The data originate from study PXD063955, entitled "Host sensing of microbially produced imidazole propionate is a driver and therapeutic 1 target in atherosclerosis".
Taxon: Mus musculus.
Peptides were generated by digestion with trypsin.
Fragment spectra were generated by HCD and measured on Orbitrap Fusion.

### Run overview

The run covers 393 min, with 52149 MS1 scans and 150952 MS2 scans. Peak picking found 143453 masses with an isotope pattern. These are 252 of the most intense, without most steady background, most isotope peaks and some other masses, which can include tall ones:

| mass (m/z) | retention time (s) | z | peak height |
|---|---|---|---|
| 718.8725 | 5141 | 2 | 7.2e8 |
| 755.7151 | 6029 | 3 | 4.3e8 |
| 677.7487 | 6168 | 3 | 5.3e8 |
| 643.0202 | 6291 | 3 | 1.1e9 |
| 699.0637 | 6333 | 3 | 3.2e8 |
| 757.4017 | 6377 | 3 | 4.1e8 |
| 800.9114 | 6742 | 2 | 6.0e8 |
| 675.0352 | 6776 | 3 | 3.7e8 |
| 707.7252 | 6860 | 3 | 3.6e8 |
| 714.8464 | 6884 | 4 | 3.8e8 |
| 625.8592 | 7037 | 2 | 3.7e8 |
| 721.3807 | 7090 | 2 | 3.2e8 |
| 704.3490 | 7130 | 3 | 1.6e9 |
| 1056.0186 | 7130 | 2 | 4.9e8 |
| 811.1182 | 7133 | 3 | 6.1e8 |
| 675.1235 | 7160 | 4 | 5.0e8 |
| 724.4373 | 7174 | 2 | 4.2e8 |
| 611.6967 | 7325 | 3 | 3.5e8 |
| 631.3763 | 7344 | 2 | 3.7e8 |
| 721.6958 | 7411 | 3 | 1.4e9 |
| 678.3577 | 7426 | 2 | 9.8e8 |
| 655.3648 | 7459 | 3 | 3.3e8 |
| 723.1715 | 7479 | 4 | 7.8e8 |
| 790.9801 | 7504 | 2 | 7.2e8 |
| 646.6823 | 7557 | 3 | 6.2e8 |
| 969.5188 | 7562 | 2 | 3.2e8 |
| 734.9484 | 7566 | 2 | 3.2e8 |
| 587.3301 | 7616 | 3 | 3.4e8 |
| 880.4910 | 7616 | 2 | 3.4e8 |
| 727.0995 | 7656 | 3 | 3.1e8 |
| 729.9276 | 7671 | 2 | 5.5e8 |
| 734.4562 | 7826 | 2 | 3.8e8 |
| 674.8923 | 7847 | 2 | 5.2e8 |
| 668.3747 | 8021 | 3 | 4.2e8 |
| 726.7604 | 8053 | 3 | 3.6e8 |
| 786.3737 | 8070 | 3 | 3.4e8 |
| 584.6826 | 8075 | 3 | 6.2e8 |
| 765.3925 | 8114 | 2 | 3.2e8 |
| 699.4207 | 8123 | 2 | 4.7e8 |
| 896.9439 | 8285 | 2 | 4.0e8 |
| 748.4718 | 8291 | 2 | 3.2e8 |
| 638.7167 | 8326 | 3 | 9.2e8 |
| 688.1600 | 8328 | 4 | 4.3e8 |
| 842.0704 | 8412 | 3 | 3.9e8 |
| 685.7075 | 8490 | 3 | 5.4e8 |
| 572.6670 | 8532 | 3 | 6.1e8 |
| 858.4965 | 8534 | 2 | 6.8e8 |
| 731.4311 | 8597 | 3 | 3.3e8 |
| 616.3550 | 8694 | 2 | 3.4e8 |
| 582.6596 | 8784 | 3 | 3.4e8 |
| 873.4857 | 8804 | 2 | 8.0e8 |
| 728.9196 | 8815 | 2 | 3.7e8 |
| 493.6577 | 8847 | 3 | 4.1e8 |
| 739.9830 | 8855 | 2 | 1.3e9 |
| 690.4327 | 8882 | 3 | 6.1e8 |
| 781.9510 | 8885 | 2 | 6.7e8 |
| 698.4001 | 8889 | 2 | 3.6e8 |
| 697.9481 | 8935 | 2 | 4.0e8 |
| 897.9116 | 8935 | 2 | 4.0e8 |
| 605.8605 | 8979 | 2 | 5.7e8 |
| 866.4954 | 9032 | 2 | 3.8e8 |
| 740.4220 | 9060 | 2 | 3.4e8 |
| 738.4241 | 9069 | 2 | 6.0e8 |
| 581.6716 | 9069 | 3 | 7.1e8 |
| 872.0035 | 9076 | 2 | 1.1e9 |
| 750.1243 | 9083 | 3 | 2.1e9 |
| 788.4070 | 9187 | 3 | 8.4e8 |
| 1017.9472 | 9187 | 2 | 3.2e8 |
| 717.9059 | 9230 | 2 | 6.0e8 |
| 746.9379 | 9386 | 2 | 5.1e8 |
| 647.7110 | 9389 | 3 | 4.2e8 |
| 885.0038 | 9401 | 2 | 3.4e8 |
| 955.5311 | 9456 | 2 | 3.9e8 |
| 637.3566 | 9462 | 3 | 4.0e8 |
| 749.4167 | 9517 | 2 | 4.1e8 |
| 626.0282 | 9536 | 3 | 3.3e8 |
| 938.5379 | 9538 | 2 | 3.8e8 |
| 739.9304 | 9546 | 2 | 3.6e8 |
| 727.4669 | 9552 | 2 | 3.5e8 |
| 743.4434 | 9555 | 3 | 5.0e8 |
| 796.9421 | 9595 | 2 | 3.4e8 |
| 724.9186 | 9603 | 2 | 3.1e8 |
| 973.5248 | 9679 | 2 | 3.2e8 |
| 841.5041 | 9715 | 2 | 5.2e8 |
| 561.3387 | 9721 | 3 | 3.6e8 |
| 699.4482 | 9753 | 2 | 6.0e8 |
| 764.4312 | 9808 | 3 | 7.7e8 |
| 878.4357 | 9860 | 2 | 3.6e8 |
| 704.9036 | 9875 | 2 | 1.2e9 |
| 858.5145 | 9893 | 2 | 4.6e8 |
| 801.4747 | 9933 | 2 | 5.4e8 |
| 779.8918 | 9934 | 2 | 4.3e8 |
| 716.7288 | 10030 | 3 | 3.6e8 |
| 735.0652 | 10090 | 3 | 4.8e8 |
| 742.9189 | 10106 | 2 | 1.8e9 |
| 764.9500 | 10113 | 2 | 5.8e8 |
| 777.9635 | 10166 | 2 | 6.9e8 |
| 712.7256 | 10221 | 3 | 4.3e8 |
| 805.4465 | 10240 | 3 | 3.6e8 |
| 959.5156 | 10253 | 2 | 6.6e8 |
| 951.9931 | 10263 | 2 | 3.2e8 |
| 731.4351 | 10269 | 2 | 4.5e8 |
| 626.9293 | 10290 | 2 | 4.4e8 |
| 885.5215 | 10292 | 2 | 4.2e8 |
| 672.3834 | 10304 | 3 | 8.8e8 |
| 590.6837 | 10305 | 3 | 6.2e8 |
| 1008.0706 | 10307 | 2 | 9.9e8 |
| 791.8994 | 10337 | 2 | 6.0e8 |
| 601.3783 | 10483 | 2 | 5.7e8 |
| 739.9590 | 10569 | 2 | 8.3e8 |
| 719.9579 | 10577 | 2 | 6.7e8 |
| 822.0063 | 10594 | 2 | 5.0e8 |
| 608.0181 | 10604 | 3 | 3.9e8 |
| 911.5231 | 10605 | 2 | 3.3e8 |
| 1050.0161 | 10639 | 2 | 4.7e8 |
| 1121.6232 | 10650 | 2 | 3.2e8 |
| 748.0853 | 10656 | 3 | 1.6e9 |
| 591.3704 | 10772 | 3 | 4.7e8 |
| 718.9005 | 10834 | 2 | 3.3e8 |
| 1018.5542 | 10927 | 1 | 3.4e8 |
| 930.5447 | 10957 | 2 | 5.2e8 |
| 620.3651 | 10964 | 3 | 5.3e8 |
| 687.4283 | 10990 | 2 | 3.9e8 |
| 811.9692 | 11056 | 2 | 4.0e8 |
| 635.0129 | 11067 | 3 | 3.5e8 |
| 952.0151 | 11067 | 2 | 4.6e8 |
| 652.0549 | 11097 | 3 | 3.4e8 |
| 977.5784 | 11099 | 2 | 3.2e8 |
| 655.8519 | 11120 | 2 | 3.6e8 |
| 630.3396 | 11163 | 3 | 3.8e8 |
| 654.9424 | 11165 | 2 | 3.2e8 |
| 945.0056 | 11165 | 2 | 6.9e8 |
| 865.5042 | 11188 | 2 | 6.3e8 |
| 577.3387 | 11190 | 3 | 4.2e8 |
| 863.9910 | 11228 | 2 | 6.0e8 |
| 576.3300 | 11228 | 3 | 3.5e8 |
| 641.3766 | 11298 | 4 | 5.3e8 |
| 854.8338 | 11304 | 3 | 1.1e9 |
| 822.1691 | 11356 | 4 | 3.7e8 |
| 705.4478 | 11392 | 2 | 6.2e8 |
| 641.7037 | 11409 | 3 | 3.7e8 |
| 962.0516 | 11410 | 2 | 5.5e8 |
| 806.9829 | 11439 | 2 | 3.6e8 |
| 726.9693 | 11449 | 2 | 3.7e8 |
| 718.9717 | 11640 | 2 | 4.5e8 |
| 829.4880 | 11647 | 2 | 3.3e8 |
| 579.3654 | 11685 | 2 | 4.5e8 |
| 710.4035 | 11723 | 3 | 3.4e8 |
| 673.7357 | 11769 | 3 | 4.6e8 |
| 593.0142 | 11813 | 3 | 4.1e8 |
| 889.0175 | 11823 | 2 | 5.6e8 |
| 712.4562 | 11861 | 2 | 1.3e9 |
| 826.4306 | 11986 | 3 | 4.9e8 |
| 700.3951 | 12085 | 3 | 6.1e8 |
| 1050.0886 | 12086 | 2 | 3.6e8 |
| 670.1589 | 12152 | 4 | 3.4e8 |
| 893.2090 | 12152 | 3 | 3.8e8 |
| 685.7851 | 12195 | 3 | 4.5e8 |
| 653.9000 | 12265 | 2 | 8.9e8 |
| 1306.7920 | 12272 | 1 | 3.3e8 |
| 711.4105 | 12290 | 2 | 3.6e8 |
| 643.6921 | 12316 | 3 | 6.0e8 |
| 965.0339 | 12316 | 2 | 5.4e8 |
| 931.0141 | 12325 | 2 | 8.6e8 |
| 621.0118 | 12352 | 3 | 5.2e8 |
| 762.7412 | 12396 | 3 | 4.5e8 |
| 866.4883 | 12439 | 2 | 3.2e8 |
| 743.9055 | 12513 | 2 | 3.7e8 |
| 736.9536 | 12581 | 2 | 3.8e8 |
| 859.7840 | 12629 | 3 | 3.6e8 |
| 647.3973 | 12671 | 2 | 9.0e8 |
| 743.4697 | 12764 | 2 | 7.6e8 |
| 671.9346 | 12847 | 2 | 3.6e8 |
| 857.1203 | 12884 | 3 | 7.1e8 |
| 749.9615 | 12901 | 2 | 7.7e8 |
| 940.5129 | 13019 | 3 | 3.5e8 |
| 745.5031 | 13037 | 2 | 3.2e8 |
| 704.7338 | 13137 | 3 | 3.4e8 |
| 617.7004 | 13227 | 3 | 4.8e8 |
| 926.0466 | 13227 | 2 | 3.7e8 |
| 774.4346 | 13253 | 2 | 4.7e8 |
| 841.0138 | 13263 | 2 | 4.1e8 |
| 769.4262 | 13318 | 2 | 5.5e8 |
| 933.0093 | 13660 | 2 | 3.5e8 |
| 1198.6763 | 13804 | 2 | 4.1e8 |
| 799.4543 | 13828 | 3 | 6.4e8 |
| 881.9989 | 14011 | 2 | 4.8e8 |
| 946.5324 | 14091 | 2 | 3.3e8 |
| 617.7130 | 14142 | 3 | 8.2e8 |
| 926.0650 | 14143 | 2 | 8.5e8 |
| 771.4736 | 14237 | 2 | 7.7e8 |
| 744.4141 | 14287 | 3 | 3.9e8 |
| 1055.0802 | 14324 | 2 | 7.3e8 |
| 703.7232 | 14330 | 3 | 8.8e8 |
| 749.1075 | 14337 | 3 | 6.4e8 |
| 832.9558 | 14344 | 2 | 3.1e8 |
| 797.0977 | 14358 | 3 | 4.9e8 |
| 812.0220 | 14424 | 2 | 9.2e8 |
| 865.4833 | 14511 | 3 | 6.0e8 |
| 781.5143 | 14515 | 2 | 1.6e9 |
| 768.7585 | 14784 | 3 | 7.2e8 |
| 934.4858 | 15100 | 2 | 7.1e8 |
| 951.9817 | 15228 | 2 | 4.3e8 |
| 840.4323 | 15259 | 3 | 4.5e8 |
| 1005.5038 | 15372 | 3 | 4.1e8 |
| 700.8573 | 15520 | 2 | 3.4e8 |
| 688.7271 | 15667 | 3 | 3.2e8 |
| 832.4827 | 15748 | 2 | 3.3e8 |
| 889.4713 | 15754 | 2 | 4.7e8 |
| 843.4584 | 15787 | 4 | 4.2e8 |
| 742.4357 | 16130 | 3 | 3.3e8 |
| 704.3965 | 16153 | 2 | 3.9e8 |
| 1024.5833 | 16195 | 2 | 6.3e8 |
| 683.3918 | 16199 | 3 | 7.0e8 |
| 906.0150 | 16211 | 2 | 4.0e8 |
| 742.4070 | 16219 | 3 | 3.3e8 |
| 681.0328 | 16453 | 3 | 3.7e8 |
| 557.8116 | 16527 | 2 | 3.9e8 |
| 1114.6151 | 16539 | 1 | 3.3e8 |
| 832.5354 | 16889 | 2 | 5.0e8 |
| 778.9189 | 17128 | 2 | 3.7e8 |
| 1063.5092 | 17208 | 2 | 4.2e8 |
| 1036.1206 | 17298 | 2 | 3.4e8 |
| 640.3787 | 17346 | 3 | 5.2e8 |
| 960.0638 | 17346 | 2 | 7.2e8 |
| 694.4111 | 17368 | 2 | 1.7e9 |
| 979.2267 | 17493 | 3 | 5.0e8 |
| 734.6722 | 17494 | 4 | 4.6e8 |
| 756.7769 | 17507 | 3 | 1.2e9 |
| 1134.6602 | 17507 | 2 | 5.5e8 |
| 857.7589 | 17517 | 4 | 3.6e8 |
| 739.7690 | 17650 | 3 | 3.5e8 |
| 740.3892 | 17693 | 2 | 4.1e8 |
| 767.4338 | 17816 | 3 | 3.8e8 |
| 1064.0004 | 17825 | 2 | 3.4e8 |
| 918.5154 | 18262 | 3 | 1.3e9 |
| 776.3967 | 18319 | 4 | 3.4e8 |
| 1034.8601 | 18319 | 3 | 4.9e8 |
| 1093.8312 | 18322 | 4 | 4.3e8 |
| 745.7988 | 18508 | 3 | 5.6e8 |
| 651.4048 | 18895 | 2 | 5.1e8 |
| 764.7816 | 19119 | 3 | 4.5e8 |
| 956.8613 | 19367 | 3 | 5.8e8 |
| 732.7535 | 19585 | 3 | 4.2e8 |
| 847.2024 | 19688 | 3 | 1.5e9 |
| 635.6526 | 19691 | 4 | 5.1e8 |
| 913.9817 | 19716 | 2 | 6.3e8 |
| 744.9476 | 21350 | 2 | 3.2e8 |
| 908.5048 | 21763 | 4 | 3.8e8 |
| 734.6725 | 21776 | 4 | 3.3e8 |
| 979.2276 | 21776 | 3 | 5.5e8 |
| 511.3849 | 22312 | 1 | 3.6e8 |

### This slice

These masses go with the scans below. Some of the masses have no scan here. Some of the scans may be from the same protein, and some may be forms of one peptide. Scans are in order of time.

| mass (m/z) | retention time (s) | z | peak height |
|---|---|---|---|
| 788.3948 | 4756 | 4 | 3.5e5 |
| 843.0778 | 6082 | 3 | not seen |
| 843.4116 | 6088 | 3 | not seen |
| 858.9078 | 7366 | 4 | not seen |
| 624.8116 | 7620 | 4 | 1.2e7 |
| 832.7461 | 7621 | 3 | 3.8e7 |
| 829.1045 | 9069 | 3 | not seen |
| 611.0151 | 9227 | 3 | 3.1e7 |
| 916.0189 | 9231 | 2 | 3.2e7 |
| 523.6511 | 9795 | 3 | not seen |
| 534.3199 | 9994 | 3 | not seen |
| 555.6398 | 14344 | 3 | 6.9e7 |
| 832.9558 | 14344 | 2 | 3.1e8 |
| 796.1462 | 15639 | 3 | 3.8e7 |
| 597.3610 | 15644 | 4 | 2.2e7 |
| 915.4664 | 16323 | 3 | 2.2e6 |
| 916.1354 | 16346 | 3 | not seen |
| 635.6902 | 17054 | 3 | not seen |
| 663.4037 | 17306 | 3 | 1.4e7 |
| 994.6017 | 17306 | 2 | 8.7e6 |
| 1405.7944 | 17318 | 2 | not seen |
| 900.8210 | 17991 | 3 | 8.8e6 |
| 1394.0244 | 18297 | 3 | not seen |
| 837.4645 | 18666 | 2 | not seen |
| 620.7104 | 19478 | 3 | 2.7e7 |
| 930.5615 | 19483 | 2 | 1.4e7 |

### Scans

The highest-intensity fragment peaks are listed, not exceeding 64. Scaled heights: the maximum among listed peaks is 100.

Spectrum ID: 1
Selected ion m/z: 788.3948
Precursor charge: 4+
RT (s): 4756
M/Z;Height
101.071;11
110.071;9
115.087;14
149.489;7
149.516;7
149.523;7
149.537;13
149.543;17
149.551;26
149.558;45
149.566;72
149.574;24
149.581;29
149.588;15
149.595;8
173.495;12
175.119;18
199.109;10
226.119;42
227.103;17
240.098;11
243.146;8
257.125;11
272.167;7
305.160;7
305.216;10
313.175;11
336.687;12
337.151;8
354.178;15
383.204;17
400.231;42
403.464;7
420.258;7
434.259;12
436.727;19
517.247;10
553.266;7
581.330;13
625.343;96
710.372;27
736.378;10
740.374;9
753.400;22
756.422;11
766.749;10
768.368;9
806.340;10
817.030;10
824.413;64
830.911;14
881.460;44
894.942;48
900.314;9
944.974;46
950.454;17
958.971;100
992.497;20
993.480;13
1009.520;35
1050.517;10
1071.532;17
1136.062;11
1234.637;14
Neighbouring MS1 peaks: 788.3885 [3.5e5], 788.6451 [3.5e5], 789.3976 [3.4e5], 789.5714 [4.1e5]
Peptide candidates:
#1 [TMTpro]-EFENPEVPREEQQPQQQQPQPQR (near certain, 99%)
Source protein: Double-strand-break repair protein rad21 homolog (Rad21, Q61550)
Ion assignments: 101.071: Q immonium, 175.119: y1, 199.109: internal PE-28, 226.119: internal QP, 227.103: internal PE, 257.125: internal QQ, 305.216: intact tag, 313.175: y5^2, 354.178: internal QQP, 383.204: y3-17, 400.231: y3, 434.259: b1, 581.330: b2, 625.343: y5, 710.372: b3, 736.378: y6-17, 753.400: y6, 768.368: internal PREEQQ, 824.413: b4, 830.911: b11^2, 881.460: y7, 894.942: b12^2, 950.454: b13-17^2, 958.971: b13^2, 992.497: y8-17, 1009.520: y8, 1050.517: b6, 1071.532: b15^2, 1234.637: y10

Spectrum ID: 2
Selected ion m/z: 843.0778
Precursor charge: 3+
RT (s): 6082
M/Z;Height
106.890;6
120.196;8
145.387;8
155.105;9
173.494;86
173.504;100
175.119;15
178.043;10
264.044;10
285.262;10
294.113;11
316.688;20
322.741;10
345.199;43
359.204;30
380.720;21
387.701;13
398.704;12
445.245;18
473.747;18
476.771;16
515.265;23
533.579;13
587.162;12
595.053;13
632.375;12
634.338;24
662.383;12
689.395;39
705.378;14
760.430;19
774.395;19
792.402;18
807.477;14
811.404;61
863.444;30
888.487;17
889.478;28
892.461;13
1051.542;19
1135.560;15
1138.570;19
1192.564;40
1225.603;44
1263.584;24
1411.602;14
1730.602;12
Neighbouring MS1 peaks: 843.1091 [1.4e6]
Peptide candidates:
#1 [TMTpro]-EAEASATTAQAGGADYLEQPSR (very likely, 90%)
Source protein: Ubiquitin carboxyl-terminal hydrolase 25 (Usp25, P57080)
Ion assignments: 175.119: y1, 359.204: y3, 634.338: b3, 705.378: b4, 774.395: b5-18, 792.402: b5, 863.444: b6, 892.461: y7, 1135.560: y10, 1192.564: y11, 1263.584: y12

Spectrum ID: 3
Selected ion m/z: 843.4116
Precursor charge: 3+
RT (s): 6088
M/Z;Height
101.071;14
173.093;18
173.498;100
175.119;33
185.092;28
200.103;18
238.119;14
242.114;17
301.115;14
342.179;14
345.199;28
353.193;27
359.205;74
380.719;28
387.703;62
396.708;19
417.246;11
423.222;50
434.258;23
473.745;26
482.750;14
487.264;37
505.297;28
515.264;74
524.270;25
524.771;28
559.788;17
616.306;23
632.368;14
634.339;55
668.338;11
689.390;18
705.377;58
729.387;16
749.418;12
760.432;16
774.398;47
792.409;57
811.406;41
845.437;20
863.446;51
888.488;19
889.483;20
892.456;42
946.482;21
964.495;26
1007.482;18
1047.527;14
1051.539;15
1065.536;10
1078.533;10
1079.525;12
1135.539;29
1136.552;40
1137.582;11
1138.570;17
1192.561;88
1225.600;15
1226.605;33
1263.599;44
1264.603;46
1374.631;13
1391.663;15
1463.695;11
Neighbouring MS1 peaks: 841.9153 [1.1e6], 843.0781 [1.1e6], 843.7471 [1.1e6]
Peptide candidates:
#1 [TMTpro]-EAEASATTAQAGGADYLEQPSR picked at isotope +1 (near certain, 98%)
Source protein: Ubiquitin carboxyl-terminal hydrolase 25 (Usp25, P57080)
Ion assignments: 101.071: Q immonium, 173.093: internal AT, 175.119: y1, 185.092: internal PS, 200.103: internal AQ, 301.115: internal GGAD, 342.179: y3-17, 359.205: y3, 434.258: b1, 487.264: y4, 505.297: b2, 616.306: y5, 634.339: b3, 705.377: b4, 729.387: y6, 774.398: b5-18, 792.409: b5, 845.437: b6-18, 863.446: b6, 892.456: y7, 946.482: b7-18, 964.495: b7, 1007.482: y8, 1047.527: b8-18, 1065.536: b8, 1135.539: y10, 1136.552: y10 isotope, 1192.561: y11, 1263.599: y12, 1264.603: y12 isotope, 1374.631: y13-17, 1391.663: y13

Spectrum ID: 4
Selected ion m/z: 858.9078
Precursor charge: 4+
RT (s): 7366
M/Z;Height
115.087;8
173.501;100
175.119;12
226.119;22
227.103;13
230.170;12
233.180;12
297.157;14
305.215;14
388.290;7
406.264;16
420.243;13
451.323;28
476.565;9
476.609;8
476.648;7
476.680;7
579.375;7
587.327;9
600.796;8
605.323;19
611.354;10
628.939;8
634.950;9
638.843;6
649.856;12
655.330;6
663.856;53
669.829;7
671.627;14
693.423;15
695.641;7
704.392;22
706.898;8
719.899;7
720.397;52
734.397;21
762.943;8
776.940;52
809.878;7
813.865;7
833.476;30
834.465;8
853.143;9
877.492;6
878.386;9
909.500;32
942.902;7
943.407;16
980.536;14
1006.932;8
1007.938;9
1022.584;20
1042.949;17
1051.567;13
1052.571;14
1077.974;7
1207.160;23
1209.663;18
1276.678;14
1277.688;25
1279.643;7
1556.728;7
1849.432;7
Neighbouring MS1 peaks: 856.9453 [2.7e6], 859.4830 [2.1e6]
Peptide candidates:
#1 [TMTpro]-TPHGTSEEGHC[Carbamidomethyl]EEEQAAPQAFVFGQNLR picked at isotope +2 (very likely, 90%)
Source protein: Ran-binding protein 3 (Ranbp3, Q9CT10)
Ion assignments: 175.119: y1, 297.157: internal APQ, 305.215: intact tag, 406.264: b1, 587.327: y5, 600.796: b9^2, 628.939: b14^3, 638.843: y11^2, 671.627: b15^3, 734.397: y6, 813.865: b12^2, 833.476: y7, 878.386: b13^2, 942.902: b14^2, 943.407: b14^2 isotope, 980.536: y8, 1006.932: b15^2, 1051.567: y9, 1052.571: y9 isotope, 1077.974: b17^2, 1276.678: y11, 1277.688: y11 isotope

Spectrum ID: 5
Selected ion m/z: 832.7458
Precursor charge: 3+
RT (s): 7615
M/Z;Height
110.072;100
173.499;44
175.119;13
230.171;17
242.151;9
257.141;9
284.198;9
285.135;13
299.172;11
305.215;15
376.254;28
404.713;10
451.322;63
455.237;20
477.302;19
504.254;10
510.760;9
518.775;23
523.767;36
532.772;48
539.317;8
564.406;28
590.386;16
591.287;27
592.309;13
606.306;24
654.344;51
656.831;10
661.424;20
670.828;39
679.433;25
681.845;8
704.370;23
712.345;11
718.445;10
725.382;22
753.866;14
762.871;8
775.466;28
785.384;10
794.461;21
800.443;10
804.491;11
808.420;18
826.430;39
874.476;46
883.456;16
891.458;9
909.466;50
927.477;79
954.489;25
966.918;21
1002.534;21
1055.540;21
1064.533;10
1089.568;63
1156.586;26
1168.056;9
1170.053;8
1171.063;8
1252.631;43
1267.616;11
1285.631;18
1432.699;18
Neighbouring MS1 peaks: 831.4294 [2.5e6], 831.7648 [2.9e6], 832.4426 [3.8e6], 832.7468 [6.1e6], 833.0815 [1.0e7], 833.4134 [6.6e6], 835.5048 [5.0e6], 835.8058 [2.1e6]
Peptide candidates:
#1 [TMTpro]-AYDATTHFETTC[Carbamidomethyl]DDIK[TMTpro] (near certain, 99%)
Source protein: Rab GDP dissociation inhibitor beta (Gdi2, Q61598)
Ion assignments: 110.072: H immonium, 257.141: internal HF-28, 285.135: internal HF, 305.215: intact tag, 376.254: b1, 451.322: y1, 523.767: b7-18^2, 532.772: b7^2, 539.317: b2, 564.406: y2, 606.306: b8^2, 654.344: b3, 661.424: y3-18, 670.828: b9^2, 679.433: y3, 712.345: b10-18^2, 725.382: b4, 762.871: b11-18^2, 785.384: y10^2, 794.461: y4, 808.420: b5-18, 826.430: b5, 909.466: b6-18, 927.477: b6, 954.489: y5, 966.918: b14^2, 1055.540: y6, 1064.533: b7, 1156.586: y7, 1267.616: y8-18, 1285.631: y8, 1432.699: y9

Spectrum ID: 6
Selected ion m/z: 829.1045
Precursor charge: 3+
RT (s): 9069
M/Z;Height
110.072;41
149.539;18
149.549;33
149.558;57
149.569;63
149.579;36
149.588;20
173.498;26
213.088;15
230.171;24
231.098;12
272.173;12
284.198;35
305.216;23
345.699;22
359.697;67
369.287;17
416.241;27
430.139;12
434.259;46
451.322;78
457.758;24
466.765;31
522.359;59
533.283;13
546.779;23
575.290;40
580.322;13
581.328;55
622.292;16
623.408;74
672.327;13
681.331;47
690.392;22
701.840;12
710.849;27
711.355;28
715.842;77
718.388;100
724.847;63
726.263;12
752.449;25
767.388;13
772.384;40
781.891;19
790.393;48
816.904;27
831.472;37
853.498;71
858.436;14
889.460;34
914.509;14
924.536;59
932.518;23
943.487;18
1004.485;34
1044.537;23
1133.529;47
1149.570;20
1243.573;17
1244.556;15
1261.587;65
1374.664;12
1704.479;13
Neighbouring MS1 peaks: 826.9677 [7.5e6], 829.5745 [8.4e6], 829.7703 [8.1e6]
Peptide candidates:
#1 [TMTpro]-EFHITC[Carbamidomethyl]GPDSLATETAK[TMTpro] (near certain, 99%)
Source protein: Presequence protease, mitochondrial (Pitrm1, Q8K411)
Ion assignments: 110.072: H immonium, 213.088: internal PD, 231.098: internal TE, 305.216: intact tag, 359.697: b3^2, 416.241: b4^2, 430.139: internal C[Carbamidomethyl]GPD, 434.259: b1, 451.322: y1, 457.758: b5-18^2, 466.765: b5^2, 522.359: y2, 546.779: b6^2, 575.290: b7^2, 581.328: b2, 623.408: y3, 672.327: b9-18^2, 681.331: b9^2, 690.392: a3, 715.842: b10-18^2, 718.388: b3, 724.847: b10^2, 752.449: y4, 772.384: b11-18^2, 816.904: b12^2, 831.472: b4, 853.498: y5, 914.509: b5-18, 924.536: y6, 932.518: b5, 1149.570: b7

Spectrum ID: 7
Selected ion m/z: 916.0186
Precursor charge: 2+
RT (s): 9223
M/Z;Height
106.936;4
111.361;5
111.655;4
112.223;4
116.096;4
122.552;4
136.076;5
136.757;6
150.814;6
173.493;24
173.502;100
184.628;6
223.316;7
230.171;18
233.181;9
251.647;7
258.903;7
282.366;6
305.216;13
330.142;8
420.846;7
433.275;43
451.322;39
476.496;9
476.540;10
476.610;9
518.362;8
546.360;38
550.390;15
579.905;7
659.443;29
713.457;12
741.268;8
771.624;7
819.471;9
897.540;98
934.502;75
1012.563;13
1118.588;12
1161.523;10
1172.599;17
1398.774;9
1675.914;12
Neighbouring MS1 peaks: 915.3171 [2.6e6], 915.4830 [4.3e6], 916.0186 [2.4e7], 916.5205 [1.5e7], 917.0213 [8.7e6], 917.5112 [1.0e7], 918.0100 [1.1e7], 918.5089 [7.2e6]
Peptide candidates:
#1 [TMTpro]-QLIC[Carbamidomethyl]DPSYVK[TMTpro] (near certain, 99%)
Source protein: Rab GDP dissociation inhibitor beta (Gdi2, Q61598)
Ion assignments: 136.076: Y immonium, 305.216: intact tag, 433.275: b1, 451.322: y1, 518.362: a2, 546.360: b2, 550.390: y2, 659.443: b3, 713.457: y3, 819.471: b4, 897.540: y5, 934.502: b5, 1012.563: y6, 1118.588: b7, 1172.599: y7, 1398.774: y9

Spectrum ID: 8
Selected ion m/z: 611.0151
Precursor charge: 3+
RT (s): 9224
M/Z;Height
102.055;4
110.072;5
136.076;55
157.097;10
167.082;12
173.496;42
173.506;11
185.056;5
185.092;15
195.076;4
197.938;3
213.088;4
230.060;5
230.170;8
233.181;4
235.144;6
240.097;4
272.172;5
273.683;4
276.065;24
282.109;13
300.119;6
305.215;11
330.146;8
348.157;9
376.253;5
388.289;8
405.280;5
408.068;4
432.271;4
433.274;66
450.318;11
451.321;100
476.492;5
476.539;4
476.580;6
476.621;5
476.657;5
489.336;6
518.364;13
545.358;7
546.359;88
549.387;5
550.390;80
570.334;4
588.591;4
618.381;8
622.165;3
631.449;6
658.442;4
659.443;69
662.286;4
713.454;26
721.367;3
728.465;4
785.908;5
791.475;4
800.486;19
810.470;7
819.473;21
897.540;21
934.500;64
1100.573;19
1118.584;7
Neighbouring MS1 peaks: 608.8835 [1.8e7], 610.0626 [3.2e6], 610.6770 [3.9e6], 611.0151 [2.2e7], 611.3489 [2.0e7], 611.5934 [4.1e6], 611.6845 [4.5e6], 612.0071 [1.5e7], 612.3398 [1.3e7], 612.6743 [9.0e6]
Same neutral mass as scan 7, in a different charge state and at about the same time. Shared peaks include scan 7's b3, b4, b5, b7, y1, y2, y3 and y5.
Peptide candidates:
#1 [TMTpro]-QLIC[Carbamidomethyl]DPSYVK[TMTpro] (near certain, 99%)
Source protein: Rab GDP dissociation inhibitor beta (Gdi2, Q61598)
Ion assignments: 136.076: Y immonium, 157.097: internal PS-28, 167.082: internal PS-18, 185.092: internal PS, 213.088: internal DP, 276.065: internal C[Carbamidomethyl]D, 282.109: internal DPS-18, 300.119: internal DPS, 305.215: intact tag, 330.146: internal PSY-18, 348.157: internal PSY, 405.280: a1, 433.274: b1, 451.321: y1, 518.364: a2, 546.359: b2, 550.390: y2, 631.449: a3, 659.443: b3, 713.454: y3, 791.475: a4, 800.486: y4, 819.473: b4, 897.540: y5, 934.500: b5, 1100.573: b7-18, 1118.584: b7

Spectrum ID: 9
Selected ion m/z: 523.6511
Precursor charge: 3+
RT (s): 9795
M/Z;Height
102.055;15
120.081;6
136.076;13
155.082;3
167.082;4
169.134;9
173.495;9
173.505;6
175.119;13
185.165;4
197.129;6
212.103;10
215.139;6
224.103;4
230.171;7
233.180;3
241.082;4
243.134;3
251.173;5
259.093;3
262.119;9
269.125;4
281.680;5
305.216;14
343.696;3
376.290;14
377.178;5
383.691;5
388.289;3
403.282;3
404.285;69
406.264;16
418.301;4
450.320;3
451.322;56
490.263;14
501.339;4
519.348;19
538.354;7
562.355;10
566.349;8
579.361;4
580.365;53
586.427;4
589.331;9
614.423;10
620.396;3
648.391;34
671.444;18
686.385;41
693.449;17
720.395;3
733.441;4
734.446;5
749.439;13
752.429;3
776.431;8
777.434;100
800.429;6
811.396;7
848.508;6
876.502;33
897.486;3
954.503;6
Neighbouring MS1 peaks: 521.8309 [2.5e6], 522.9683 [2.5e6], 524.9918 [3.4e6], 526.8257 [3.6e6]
Peptide candidates:
#1 [TMTpro]-TIEEVIEK[TMTpro] (near certain, 98%)
Source protein: Presequence protease, mitochondrial (Pitrm1, Q8K411) (or a close relative)
Ion assignments: 102.055: E immonium, 215.139: internal IE-28, 241.082: internal EE-18, 243.134: internal IE, 259.093: internal EE, 281.680: y2-18^2, 305.216: intact tag, 406.264: b1, 451.322: y1, 501.339: b2-18, 519.348: b2, 562.355: y2-18, 580.365: y2, 620.396: a3, 648.391: b3, 693.449: y3, 749.439: a4, 777.434: b4, 848.508: a5, 876.502: b5
Probably mixed in: [TMTpro]-VPIGPNPVLSDR, 3+, precursor 523.31. Ions: 175.119: y1, 377.178: y3, 490.263: y4, 589.331: y5, 614.423: b3, 671.444: b4, 686.385: y6, 800.429: y7, 897.486: y8, 954.503: y9

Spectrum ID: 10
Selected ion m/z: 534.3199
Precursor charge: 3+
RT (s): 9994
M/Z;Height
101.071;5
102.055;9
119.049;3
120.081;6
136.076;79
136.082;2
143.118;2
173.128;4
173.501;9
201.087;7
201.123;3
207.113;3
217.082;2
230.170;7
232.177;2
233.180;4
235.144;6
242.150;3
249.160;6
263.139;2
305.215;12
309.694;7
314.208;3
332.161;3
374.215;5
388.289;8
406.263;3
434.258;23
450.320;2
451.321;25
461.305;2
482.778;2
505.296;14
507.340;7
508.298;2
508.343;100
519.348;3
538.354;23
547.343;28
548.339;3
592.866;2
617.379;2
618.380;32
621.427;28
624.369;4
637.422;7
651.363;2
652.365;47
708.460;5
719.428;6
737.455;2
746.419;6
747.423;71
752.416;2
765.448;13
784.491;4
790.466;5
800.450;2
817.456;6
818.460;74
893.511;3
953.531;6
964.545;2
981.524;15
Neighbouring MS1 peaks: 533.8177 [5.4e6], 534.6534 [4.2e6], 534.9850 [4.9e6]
Peptide candidates:
#1 [TMTpro]-EAFIQAVSK[TMTpro] (very likely, 90%)
Source protein: Condensin-2 complex subunit G2 (Ncapg2, Q6DFV1)
Ion assignments: 101.071: Q immonium, 102.055: E immonium, 120.081: F immonium, 305.215: intact tag, 406.263: a1, 434.258: b1, 451.321: y1, 505.296: b2, 538.354: y2, 624.369: a3, 637.422: y3, 652.365: b3, 708.460: y4, 737.455: a4, 765.448: b4, 893.511: b5, 964.545: b6
Probably mixed in: [TMTpro]-EIAEAYLGK[TMTpro], 3+, precursor 534.65. Ions: 508.343: y2, 547.343: b2, 618.380: b3, 621.427: y3, 747.423: b4, 784.491: y4, 818.460: b5, 981.524: b6

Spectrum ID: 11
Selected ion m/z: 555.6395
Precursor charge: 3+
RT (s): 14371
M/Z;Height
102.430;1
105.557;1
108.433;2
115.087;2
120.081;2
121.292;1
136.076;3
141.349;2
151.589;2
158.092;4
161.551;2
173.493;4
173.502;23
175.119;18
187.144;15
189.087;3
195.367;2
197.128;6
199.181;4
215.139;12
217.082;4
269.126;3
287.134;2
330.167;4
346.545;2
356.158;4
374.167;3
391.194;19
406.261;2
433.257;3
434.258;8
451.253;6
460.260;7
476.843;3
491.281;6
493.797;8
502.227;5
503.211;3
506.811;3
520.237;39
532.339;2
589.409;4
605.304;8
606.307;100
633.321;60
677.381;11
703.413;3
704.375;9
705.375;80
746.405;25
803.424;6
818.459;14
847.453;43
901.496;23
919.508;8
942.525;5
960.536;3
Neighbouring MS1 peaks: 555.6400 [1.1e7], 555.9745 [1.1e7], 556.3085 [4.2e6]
Peptide candidates:
#1 [TMTpro]-EGDVLTLLESER (near certain, 99%)
Source protein: Small ribosomal subunit protein eS28 (Rps28, P62858)
Ion assignments: 158.092: y1-17, 175.119: y1, 187.144: internal LT-28, 189.087: internal ES-28, 197.128: internal LT-18, 215.139: internal LT, 217.082: internal ES, 287.134: y2-17, 330.167: internal LES, 374.167: y3-17, 391.194: y3, 406.261: a1, 434.258: b1, 491.281: b2, 502.227: y4-18, 503.211: y4-17, 520.237: y4, 606.307: b3, 633.321: y5, 677.381: a4, 705.375: b4, 746.405: y6, 818.459: b5, 847.453: y7, 901.496: b6-18, 919.508: b6, 942.525: y8-18, 960.536: y8

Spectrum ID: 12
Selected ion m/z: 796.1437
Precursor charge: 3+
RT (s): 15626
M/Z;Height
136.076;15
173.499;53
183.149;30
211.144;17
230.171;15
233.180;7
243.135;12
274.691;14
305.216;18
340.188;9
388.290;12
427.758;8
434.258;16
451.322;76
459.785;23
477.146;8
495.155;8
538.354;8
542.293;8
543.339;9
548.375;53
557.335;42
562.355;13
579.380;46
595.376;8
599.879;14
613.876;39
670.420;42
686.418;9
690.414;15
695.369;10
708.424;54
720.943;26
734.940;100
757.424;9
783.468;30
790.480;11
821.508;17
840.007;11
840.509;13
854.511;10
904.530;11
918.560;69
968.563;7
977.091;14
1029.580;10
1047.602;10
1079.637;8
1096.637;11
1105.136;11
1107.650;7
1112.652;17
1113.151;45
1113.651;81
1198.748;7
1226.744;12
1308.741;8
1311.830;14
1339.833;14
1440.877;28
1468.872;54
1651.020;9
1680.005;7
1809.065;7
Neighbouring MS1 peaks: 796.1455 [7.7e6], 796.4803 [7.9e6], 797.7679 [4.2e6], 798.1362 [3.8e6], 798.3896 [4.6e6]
Peptide candidates:
#1 [TMTpro]-EIRPALELLEPIEQK[TMTpro] (near certain, 99%)
Source protein: Rab GDP dissociation inhibitor beta (Gdi2, Q61598)
Ion assignments: 183.149: internal PI-28, 211.144: internal PI, 243.135: internal LE, 305.216: intact tag, 340.188: internal LEP, 427.758: b5-17^2, 434.258: b1, 451.322: y1, 459.785: y5^2, 557.335: b7^2, 562.355: y2-17, 579.380: y2, 613.876: b8^2, 670.420: b9^2, 686.418: b3-17, 690.414: y3-18, 708.424: y3, 734.940: b10^2, 783.468: b11^2, 821.508: y4, 840.007: b12^2, 840.509: b12^2 isotope, 854.511: b5-17, 904.530: b13^2, 918.560: y5, 968.563: b14^2, 977.091: y14^2, 1047.602: y6, 1096.637: b7-17, 1198.748: a8, 1226.744: b8, 1311.830: a9, 1339.833: b9, 1440.877: a10, 1468.872: b10

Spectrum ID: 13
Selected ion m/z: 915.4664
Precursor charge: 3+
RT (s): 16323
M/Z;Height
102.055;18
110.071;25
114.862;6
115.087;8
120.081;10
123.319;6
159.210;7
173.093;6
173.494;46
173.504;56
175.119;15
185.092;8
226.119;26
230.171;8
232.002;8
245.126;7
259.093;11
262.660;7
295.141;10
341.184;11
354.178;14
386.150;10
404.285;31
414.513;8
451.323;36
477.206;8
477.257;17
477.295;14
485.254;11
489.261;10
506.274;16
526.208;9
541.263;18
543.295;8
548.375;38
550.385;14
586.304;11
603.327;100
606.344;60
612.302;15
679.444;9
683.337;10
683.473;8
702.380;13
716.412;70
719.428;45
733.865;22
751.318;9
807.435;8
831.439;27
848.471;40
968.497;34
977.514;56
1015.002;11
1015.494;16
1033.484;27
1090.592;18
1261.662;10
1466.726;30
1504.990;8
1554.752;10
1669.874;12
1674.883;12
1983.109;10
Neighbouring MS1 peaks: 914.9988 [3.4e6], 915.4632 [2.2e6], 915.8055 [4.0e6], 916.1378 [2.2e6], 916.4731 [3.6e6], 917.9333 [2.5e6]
Peptide candidates:
#1 [TMTpro]-VSDIEELTSPQC[Carbamidomethyl]LHDLPPFSR (near certain, 99%)
Source protein: Condensin-2 complex subunit G2 (Ncapg2, Q6DFV1)
Ion assignments: 102.055: E immonium, 110.071: H immonium, 120.081: F immonium, 175.119: y1, 185.092: internal SP, 226.119: internal PQ, 245.126: y2-17, 259.093: internal EE, 386.150: internal PQC[Carbamidomethyl], 404.285: b1, 506.274: y4, 526.208: internal C[Carbamidomethyl]LHD, 586.304: y5-17, 603.327: y5, 606.344: b3, 612.302: y10-18^2, 716.412: y6, 719.428: b4, 733.865: y12^2, 751.318: internal PQC[Carbamidomethyl]LHD, 831.439: y7, 848.471: b5, 968.497: y8, 977.514: b6, 1015.002: b15^2, 1090.592: b7, 1466.726: y12

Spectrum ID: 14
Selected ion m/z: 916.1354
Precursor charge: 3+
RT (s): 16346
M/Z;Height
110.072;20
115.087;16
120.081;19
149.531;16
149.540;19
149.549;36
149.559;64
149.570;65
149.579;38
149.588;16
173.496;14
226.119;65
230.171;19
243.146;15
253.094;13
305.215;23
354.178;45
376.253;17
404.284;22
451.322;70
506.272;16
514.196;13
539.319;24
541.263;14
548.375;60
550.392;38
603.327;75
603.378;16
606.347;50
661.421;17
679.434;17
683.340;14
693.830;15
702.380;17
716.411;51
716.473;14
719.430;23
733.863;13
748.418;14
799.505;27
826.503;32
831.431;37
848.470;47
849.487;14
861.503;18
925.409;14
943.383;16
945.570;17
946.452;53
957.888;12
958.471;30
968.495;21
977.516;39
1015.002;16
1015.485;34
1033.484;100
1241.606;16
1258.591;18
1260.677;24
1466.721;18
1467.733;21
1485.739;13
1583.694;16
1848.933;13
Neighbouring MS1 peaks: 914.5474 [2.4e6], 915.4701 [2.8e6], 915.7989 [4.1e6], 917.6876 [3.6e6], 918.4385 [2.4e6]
Peptide candidates:
#1 [TMTpro]-VSDIEELTSPQC[Carbamidomethyl]LHDLPPFSR picked at isotope +2 (near certain, 99%)
Source protein: Condensin-2 complex subunit G2 (Ncapg2, Q6DFV1)
Ion assignments: 110.072: H immonium, 120.081: F immonium, 305.215: intact tag, 404.284: b1, 506.272: y4, 603.327: y5, 606.347: b3, 716.411: y6, 719.430: b4, 733.863: y12^2, 831.431: y7, 848.470: b5, 968.495: y8, 977.516: b6, 1015.002: b15^2, 1241.606: y10, 1260.677: b9-18, 1466.721: y12, 1467.733: y12 isotope
Probably mixed in: [TMTpro]-AYYEDSPQQVFSAEFEVK[TMTpro], 3+, precursor 915.80. Ions: 451.322: y1, 539.319: b2, 550.392: y2, 679.434: y3, 702.380: b3, 826.503: y4, 946.452: b5, 1033.484: b6, 1258.591: b8

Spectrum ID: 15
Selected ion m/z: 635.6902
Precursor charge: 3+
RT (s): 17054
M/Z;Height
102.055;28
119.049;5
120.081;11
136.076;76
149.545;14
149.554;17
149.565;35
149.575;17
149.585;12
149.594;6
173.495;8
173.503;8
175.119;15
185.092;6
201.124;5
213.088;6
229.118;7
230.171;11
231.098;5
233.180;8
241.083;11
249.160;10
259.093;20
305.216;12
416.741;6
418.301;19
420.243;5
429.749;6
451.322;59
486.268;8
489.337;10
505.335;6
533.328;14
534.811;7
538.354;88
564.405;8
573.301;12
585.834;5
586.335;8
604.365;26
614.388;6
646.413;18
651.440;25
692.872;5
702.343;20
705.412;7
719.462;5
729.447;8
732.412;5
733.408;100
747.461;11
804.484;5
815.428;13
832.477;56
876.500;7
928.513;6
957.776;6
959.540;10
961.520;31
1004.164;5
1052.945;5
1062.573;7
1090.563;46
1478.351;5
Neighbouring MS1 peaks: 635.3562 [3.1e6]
Peptide candidates:
#1 [TMTpro]-DLLTETLLESPVDR (very likely, 90%)
Source protein: Condensin-2 complex subunit G2 (Ncapg2, Q6DFV1)
Ion assignments: 102.055: E immonium, 175.119: y1, 305.216: intact tag, 420.243: b1, 486.268: y4, 505.335: a2, 533.328: b2, 573.301: y5, 646.413: b3, 702.343: y6, 719.462: a4, 729.447: b4-18, 747.461: b4, 815.428: y7, 876.500: b5, 928.513: y8, 959.540: b6-18

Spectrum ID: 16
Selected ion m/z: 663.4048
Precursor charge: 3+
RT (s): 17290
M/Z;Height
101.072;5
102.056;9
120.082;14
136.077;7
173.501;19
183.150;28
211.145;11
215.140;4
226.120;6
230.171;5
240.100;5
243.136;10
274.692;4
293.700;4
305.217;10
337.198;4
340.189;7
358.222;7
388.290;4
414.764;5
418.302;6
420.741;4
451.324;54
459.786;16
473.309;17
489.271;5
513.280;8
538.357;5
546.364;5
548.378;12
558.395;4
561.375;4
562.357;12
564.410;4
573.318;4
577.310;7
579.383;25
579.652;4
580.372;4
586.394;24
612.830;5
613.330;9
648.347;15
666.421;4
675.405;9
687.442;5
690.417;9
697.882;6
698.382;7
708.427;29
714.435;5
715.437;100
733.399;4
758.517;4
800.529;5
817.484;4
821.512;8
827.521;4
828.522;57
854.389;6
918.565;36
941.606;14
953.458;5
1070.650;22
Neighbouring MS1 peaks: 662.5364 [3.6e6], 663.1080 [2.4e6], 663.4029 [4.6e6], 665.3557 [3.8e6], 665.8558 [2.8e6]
Against scan 12, the neutral mass is about 398.22 Da lighter. Recurring here: that scan's y1, y2, y3, y4, y5 and y5^2. Shifted by that mass: that scan's b8 to 828.522 (b5 here), b9 to 941.606 (b6 here), b10 to 1070.650 (b7 here).
Peptide candidates:
#1 [TMTpro]-PALELLEPIEQK[TMTpro] (near certain, 99%)
Source protein: Rab GDP dissociation inhibitor beta (Gdi2, Q61598)
Ion assignments: 101.072: Q immonium, 102.056: E immonium, 183.150: internal PI-28, 211.145: internal PI, 215.140: internal LE-28, 243.136: internal LE, 305.217: intact tag, 340.189: internal LEP, 451.324: y1, 459.786: y5^2, 473.309: b2, 558.395: a3, 561.375: y2-18, 562.357: y2-17, 579.383: y2, 586.394: b3, 687.442: a4, 690.417: y3-18, 708.427: y3, 715.437: b4, 800.529: a5, 821.512: y4, 828.522: b5, 918.565: y5, 941.606: b6, 1070.650: b7

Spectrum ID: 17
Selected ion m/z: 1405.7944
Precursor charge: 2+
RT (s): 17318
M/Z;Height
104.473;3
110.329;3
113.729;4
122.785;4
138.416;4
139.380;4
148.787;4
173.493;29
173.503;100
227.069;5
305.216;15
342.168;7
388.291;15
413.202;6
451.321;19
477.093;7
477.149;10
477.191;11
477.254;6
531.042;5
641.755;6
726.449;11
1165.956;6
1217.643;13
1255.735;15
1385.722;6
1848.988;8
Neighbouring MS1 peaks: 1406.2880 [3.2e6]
Peptide candidates:
#1 [Acetyl]-ADLANEEK[TMTpro]PAVAPSVFVFQK[TMTpro] (very likely, 90%)
Source protein: Ran-binding protein 3 (Ranbp3, Q9CT10)
Ion assignments: 305.216: intact tag, 342.168: b3, 413.202: b4, 451.321: y1, 726.449: y3, 1217.643: b8, 1255.735: y8, 1385.722: b10

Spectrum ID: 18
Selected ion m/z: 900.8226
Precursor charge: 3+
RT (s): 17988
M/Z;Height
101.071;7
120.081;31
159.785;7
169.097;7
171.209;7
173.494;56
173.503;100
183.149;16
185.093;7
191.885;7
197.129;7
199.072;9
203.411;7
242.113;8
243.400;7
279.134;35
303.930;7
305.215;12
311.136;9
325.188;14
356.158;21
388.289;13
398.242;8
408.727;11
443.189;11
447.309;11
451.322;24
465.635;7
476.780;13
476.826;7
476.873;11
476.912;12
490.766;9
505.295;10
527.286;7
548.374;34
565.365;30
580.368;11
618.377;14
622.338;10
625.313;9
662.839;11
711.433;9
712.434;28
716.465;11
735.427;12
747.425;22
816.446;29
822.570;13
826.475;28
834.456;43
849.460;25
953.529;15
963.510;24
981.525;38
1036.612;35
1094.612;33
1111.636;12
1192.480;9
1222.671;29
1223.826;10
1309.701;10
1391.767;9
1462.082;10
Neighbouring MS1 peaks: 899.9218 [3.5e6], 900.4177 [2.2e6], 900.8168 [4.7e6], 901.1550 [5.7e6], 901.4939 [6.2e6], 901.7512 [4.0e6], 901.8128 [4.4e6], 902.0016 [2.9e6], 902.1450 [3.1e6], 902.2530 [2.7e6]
Peptide candidates:
#1 [TMTpro]-AELESFLQSPSGNPLNFNK[TMTpro] (near certain, 99%)
Source protein: Condensin-2 complex subunit G2 (Ncapg2, Q6DFV1)
Ion assignments: 101.071: Q immonium, 120.081: F immonium, 242.113: internal PSG, 305.215: intact tag, 325.188: internal NPL, 356.158: internal PSGN, 451.322: y1, 505.295: b2, 565.365: y2, 618.377: b3, 712.434: y3, 747.425: b4, 816.446: b5-18, 826.475: y4, 834.456: b5, 953.529: a6, 963.510: b6-18, 981.525: b6, 1036.612: y6, 1094.612: b7, 1222.671: b8, 1309.701: b9, 1391.767: y10

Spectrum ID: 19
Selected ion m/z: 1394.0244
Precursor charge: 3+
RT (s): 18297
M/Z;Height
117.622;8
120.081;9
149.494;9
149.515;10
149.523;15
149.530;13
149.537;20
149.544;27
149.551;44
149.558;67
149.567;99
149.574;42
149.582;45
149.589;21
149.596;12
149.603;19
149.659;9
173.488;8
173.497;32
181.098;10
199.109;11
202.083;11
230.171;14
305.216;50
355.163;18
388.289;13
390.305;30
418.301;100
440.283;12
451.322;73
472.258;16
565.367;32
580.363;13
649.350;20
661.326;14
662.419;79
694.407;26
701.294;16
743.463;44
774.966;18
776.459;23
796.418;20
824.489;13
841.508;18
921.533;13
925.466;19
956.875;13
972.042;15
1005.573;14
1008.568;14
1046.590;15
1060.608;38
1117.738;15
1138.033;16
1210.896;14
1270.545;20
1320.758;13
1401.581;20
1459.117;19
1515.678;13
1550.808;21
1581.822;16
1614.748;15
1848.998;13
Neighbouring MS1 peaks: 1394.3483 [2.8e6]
Peptide candidates:
#1 [TMTpro]-EGSAFEDDDMLVSTSASNLLLEPEQSTSNLNEK[TMTpro] picked at isotope +1 (very likely, 85%)
#2 [TMTpro]-EGSAFEDDDMLVSTSASN[Deamidated]LLLEPEQSTSNLNEK[TMTpro] (long shot, 5%)
Source protein: Double-strand-break repair protein rad21 homolog (Rad21, Q61550)
Ion assignments for the first candidate: 120.081: F immonium, 305.216: intact tag, 451.322: y1, 580.363: y2, 649.350: b4, 694.407: y3, 796.418: b5, 921.533: y5, 925.466: b6, 1008.568: y6, 1270.545: b9, 1401.581: b10, 1550.808: y11

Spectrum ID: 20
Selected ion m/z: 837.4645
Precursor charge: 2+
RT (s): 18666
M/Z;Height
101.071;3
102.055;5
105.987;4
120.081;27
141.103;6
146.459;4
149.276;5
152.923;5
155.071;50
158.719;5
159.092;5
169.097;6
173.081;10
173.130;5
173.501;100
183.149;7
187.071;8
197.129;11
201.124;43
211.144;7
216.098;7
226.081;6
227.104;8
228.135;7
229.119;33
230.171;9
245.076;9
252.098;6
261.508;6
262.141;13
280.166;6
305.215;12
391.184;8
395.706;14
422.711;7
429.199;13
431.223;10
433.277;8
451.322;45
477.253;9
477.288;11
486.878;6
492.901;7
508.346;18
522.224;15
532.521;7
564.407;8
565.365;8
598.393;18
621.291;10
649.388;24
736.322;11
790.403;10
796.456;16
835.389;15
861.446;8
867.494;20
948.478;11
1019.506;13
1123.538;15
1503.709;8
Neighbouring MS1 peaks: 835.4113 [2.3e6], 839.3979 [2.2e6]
Peptide candidates:
#1 [TMTpro]-GNDQAASAGFK[TMTpro] (likely, 75%)
#2 something else (long shot, 25%)
Source protein: Tumor metastasis associated gene product (Mtag2, P97815), if the peptide is right
Ion assignments: 101.071: Q immonium, 120.081: F immonium, 216.098: internal SAG, 305.215: intact tag, 451.322: y1, 598.393: y2, 790.403: b5, 796.456: y5-17, 861.446: b6, 867.494: y6-17, 948.478: b7, 1019.506: b8

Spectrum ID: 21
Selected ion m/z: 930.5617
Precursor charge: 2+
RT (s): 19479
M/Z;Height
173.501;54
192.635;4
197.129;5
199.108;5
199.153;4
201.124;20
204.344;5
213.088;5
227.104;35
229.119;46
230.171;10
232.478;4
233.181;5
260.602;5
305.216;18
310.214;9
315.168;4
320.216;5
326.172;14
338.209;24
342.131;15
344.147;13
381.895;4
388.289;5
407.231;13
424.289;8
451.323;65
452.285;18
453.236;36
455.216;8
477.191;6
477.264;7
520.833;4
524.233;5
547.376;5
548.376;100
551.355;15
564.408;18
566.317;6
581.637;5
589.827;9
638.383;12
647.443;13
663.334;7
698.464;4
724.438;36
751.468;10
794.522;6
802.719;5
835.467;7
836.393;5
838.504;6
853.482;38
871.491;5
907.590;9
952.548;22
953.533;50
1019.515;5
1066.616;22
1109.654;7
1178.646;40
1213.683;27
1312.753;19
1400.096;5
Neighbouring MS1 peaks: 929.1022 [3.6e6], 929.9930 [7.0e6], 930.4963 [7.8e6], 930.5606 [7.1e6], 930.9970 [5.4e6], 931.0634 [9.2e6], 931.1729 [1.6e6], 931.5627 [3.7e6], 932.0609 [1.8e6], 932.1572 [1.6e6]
Peptide candidates:
#1 [TMTpro]-FVSISDLFVPK[TMTpro] (near certain, 99%)
Source protein: Rab GDP dissociation inhibitor beta (Gdi2, Q61598)
Ion assignments: 305.216: intact tag, 424.289: a1, 451.323: y1, 452.285: b1, 548.376: y2, 551.355: b2, 638.383: b3, 647.443: y3, 751.468: b4, 794.522: y4, 838.504: b5, 907.590: y5, 953.533: b6, 1066.616: b7, 1109.654: y7, 1213.683: b8, 1312.753: b9

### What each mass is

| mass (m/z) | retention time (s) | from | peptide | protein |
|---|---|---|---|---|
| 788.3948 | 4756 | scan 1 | [TMTpro]-EFENPEVPREEQQPQQQQPQPQR | Rad21 |
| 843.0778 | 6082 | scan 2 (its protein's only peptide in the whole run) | [TMTpro]-EAEASATTAQAGGADYLEQPSR | Usp25 (rests on one peptide) |
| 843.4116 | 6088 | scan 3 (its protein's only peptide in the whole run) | [TMTpro]-EAEASATTAQAGGADYLEQPSR picked at isotope +1 | Usp25 (rests on one peptide) |
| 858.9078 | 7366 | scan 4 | [TMTpro]-TPHGTSEEGHC[Carbamidomethyl]EEEQAAPQAFVFGQNLR picked at isotope +2 | Ranbp3 |
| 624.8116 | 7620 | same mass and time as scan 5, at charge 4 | [TMTpro]-AYDATTHFETTC[Carbamidomethyl]DDIK[TMTpro] | Gdi2 |
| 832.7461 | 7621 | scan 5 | [TMTpro]-AYDATTHFETTC[Carbamidomethyl]DDIK[TMTpro] | Gdi2 |
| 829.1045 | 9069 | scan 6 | [TMTpro]-EFHITC[Carbamidomethyl]GPDSLATETAK[TMTpro] | Pitrm1 |
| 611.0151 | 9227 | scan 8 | [TMTpro]-QLIC[Carbamidomethyl]DPSYVK[TMTpro] | Gdi2 |
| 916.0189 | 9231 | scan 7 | [TMTpro]-QLIC[Carbamidomethyl]DPSYVK[TMTpro] | Gdi2 |
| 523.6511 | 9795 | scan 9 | [TMTpro]-TIEEVIEK[TMTpro] | Pitrm1 (or a close relative) |
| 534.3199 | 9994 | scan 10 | [TMTpro]-EAFIQAVSK[TMTpro] | Ncapg2 |
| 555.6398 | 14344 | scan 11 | [TMTpro]-EGDVLTLLESER | Rps28 |
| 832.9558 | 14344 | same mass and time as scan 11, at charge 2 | [TMTpro]-EGDVLTLLESER | Rps28 |
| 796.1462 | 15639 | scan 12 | [TMTpro]-EIRPALELLEPIEQK[TMTpro] | Gdi2 |
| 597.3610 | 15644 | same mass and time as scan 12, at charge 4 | [TMTpro]-EIRPALELLEPIEQK[TMTpro] | Gdi2 |
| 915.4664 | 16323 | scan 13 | [TMTpro]-VSDIEELTSPQC[Carbamidomethyl]LHDLPPFSR | Ncapg2 |
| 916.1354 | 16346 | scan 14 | [TMTpro]-VSDIEELTSPQC[Carbamidomethyl]LHDLPPFSR picked at isotope +2 | Ncapg2 |
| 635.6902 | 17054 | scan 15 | [TMTpro]-DLLTETLLESPVDR | Ncapg2 |
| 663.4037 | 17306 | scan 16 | [TMTpro]-PALELLEPIEQK[TMTpro] | Gdi2 |
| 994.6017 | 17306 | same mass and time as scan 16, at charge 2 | [TMTpro]-PALELLEPIEQK[TMTpro] | Gdi2 |
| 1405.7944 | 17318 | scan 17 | [Acetyl]-ADLANEEK[TMTpro]PAVAPSVFVFQK[TMTpro] | Ranbp3 |
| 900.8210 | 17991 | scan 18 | [TMTpro]-AELESFLQSPSGNPLNFNK[TMTpro] | Ncapg2 |
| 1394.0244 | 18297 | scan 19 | [TMTpro]-EGSAFEDDDMLVSTSASNLLLEPEQSTSNLNEK[TMTpro] picked at isotope +1 | Rad21 |
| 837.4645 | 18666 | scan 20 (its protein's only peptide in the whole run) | [TMTpro]-GNDQAASAGFK[TMTpro] (uncertain) | Mtag2, if the peptide is right (rests on one peptide) |
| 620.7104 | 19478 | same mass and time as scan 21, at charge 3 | [TMTpro]-FVSISDLFVPK[TMTpro] | Gdi2 |
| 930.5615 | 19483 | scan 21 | [TMTpro]-FVSISDLFVPK[TMTpro] | Gdi2 |

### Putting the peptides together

- Scans 1 and 19: 2 peptides of Double-strand-break repair protein rad21 homolog (Rad21, Q61550). These scans cover residues 173-205 and 419-441 of its 635 residues.
- Scans 4 and 17: 2 peptides of Ran-binding protein 3 (Ranbp3, Q9CT10). These scans cover residues 2-21 and 165-192 of its 491 residues.
- Scans 5, 7, 8, 12, 16 and 21: 5 peptides of Rab GDP dissociation inhibitor beta (Gdi2, Q61598). These scans cover residues 279-288, 365-390 and 403-418 of its 445 residues.
- Scans 6 and 9: 2 peptides of Presequence protease, mitochondrial (Pitrm1, Q8K411). These scans cover residues 308-324 and 411-418 of its 1036 residues. 1 of the peptides could also come from a close relative.
- Scans 10, 13, 14, 15 and 18: 4 peptides of Condensin-2 complex subunit G2 (Ncapg2, Q6DFV1). These scans cover residues 5-13, 56-69, 792-810 and 1021-1041 of its 1138 residues.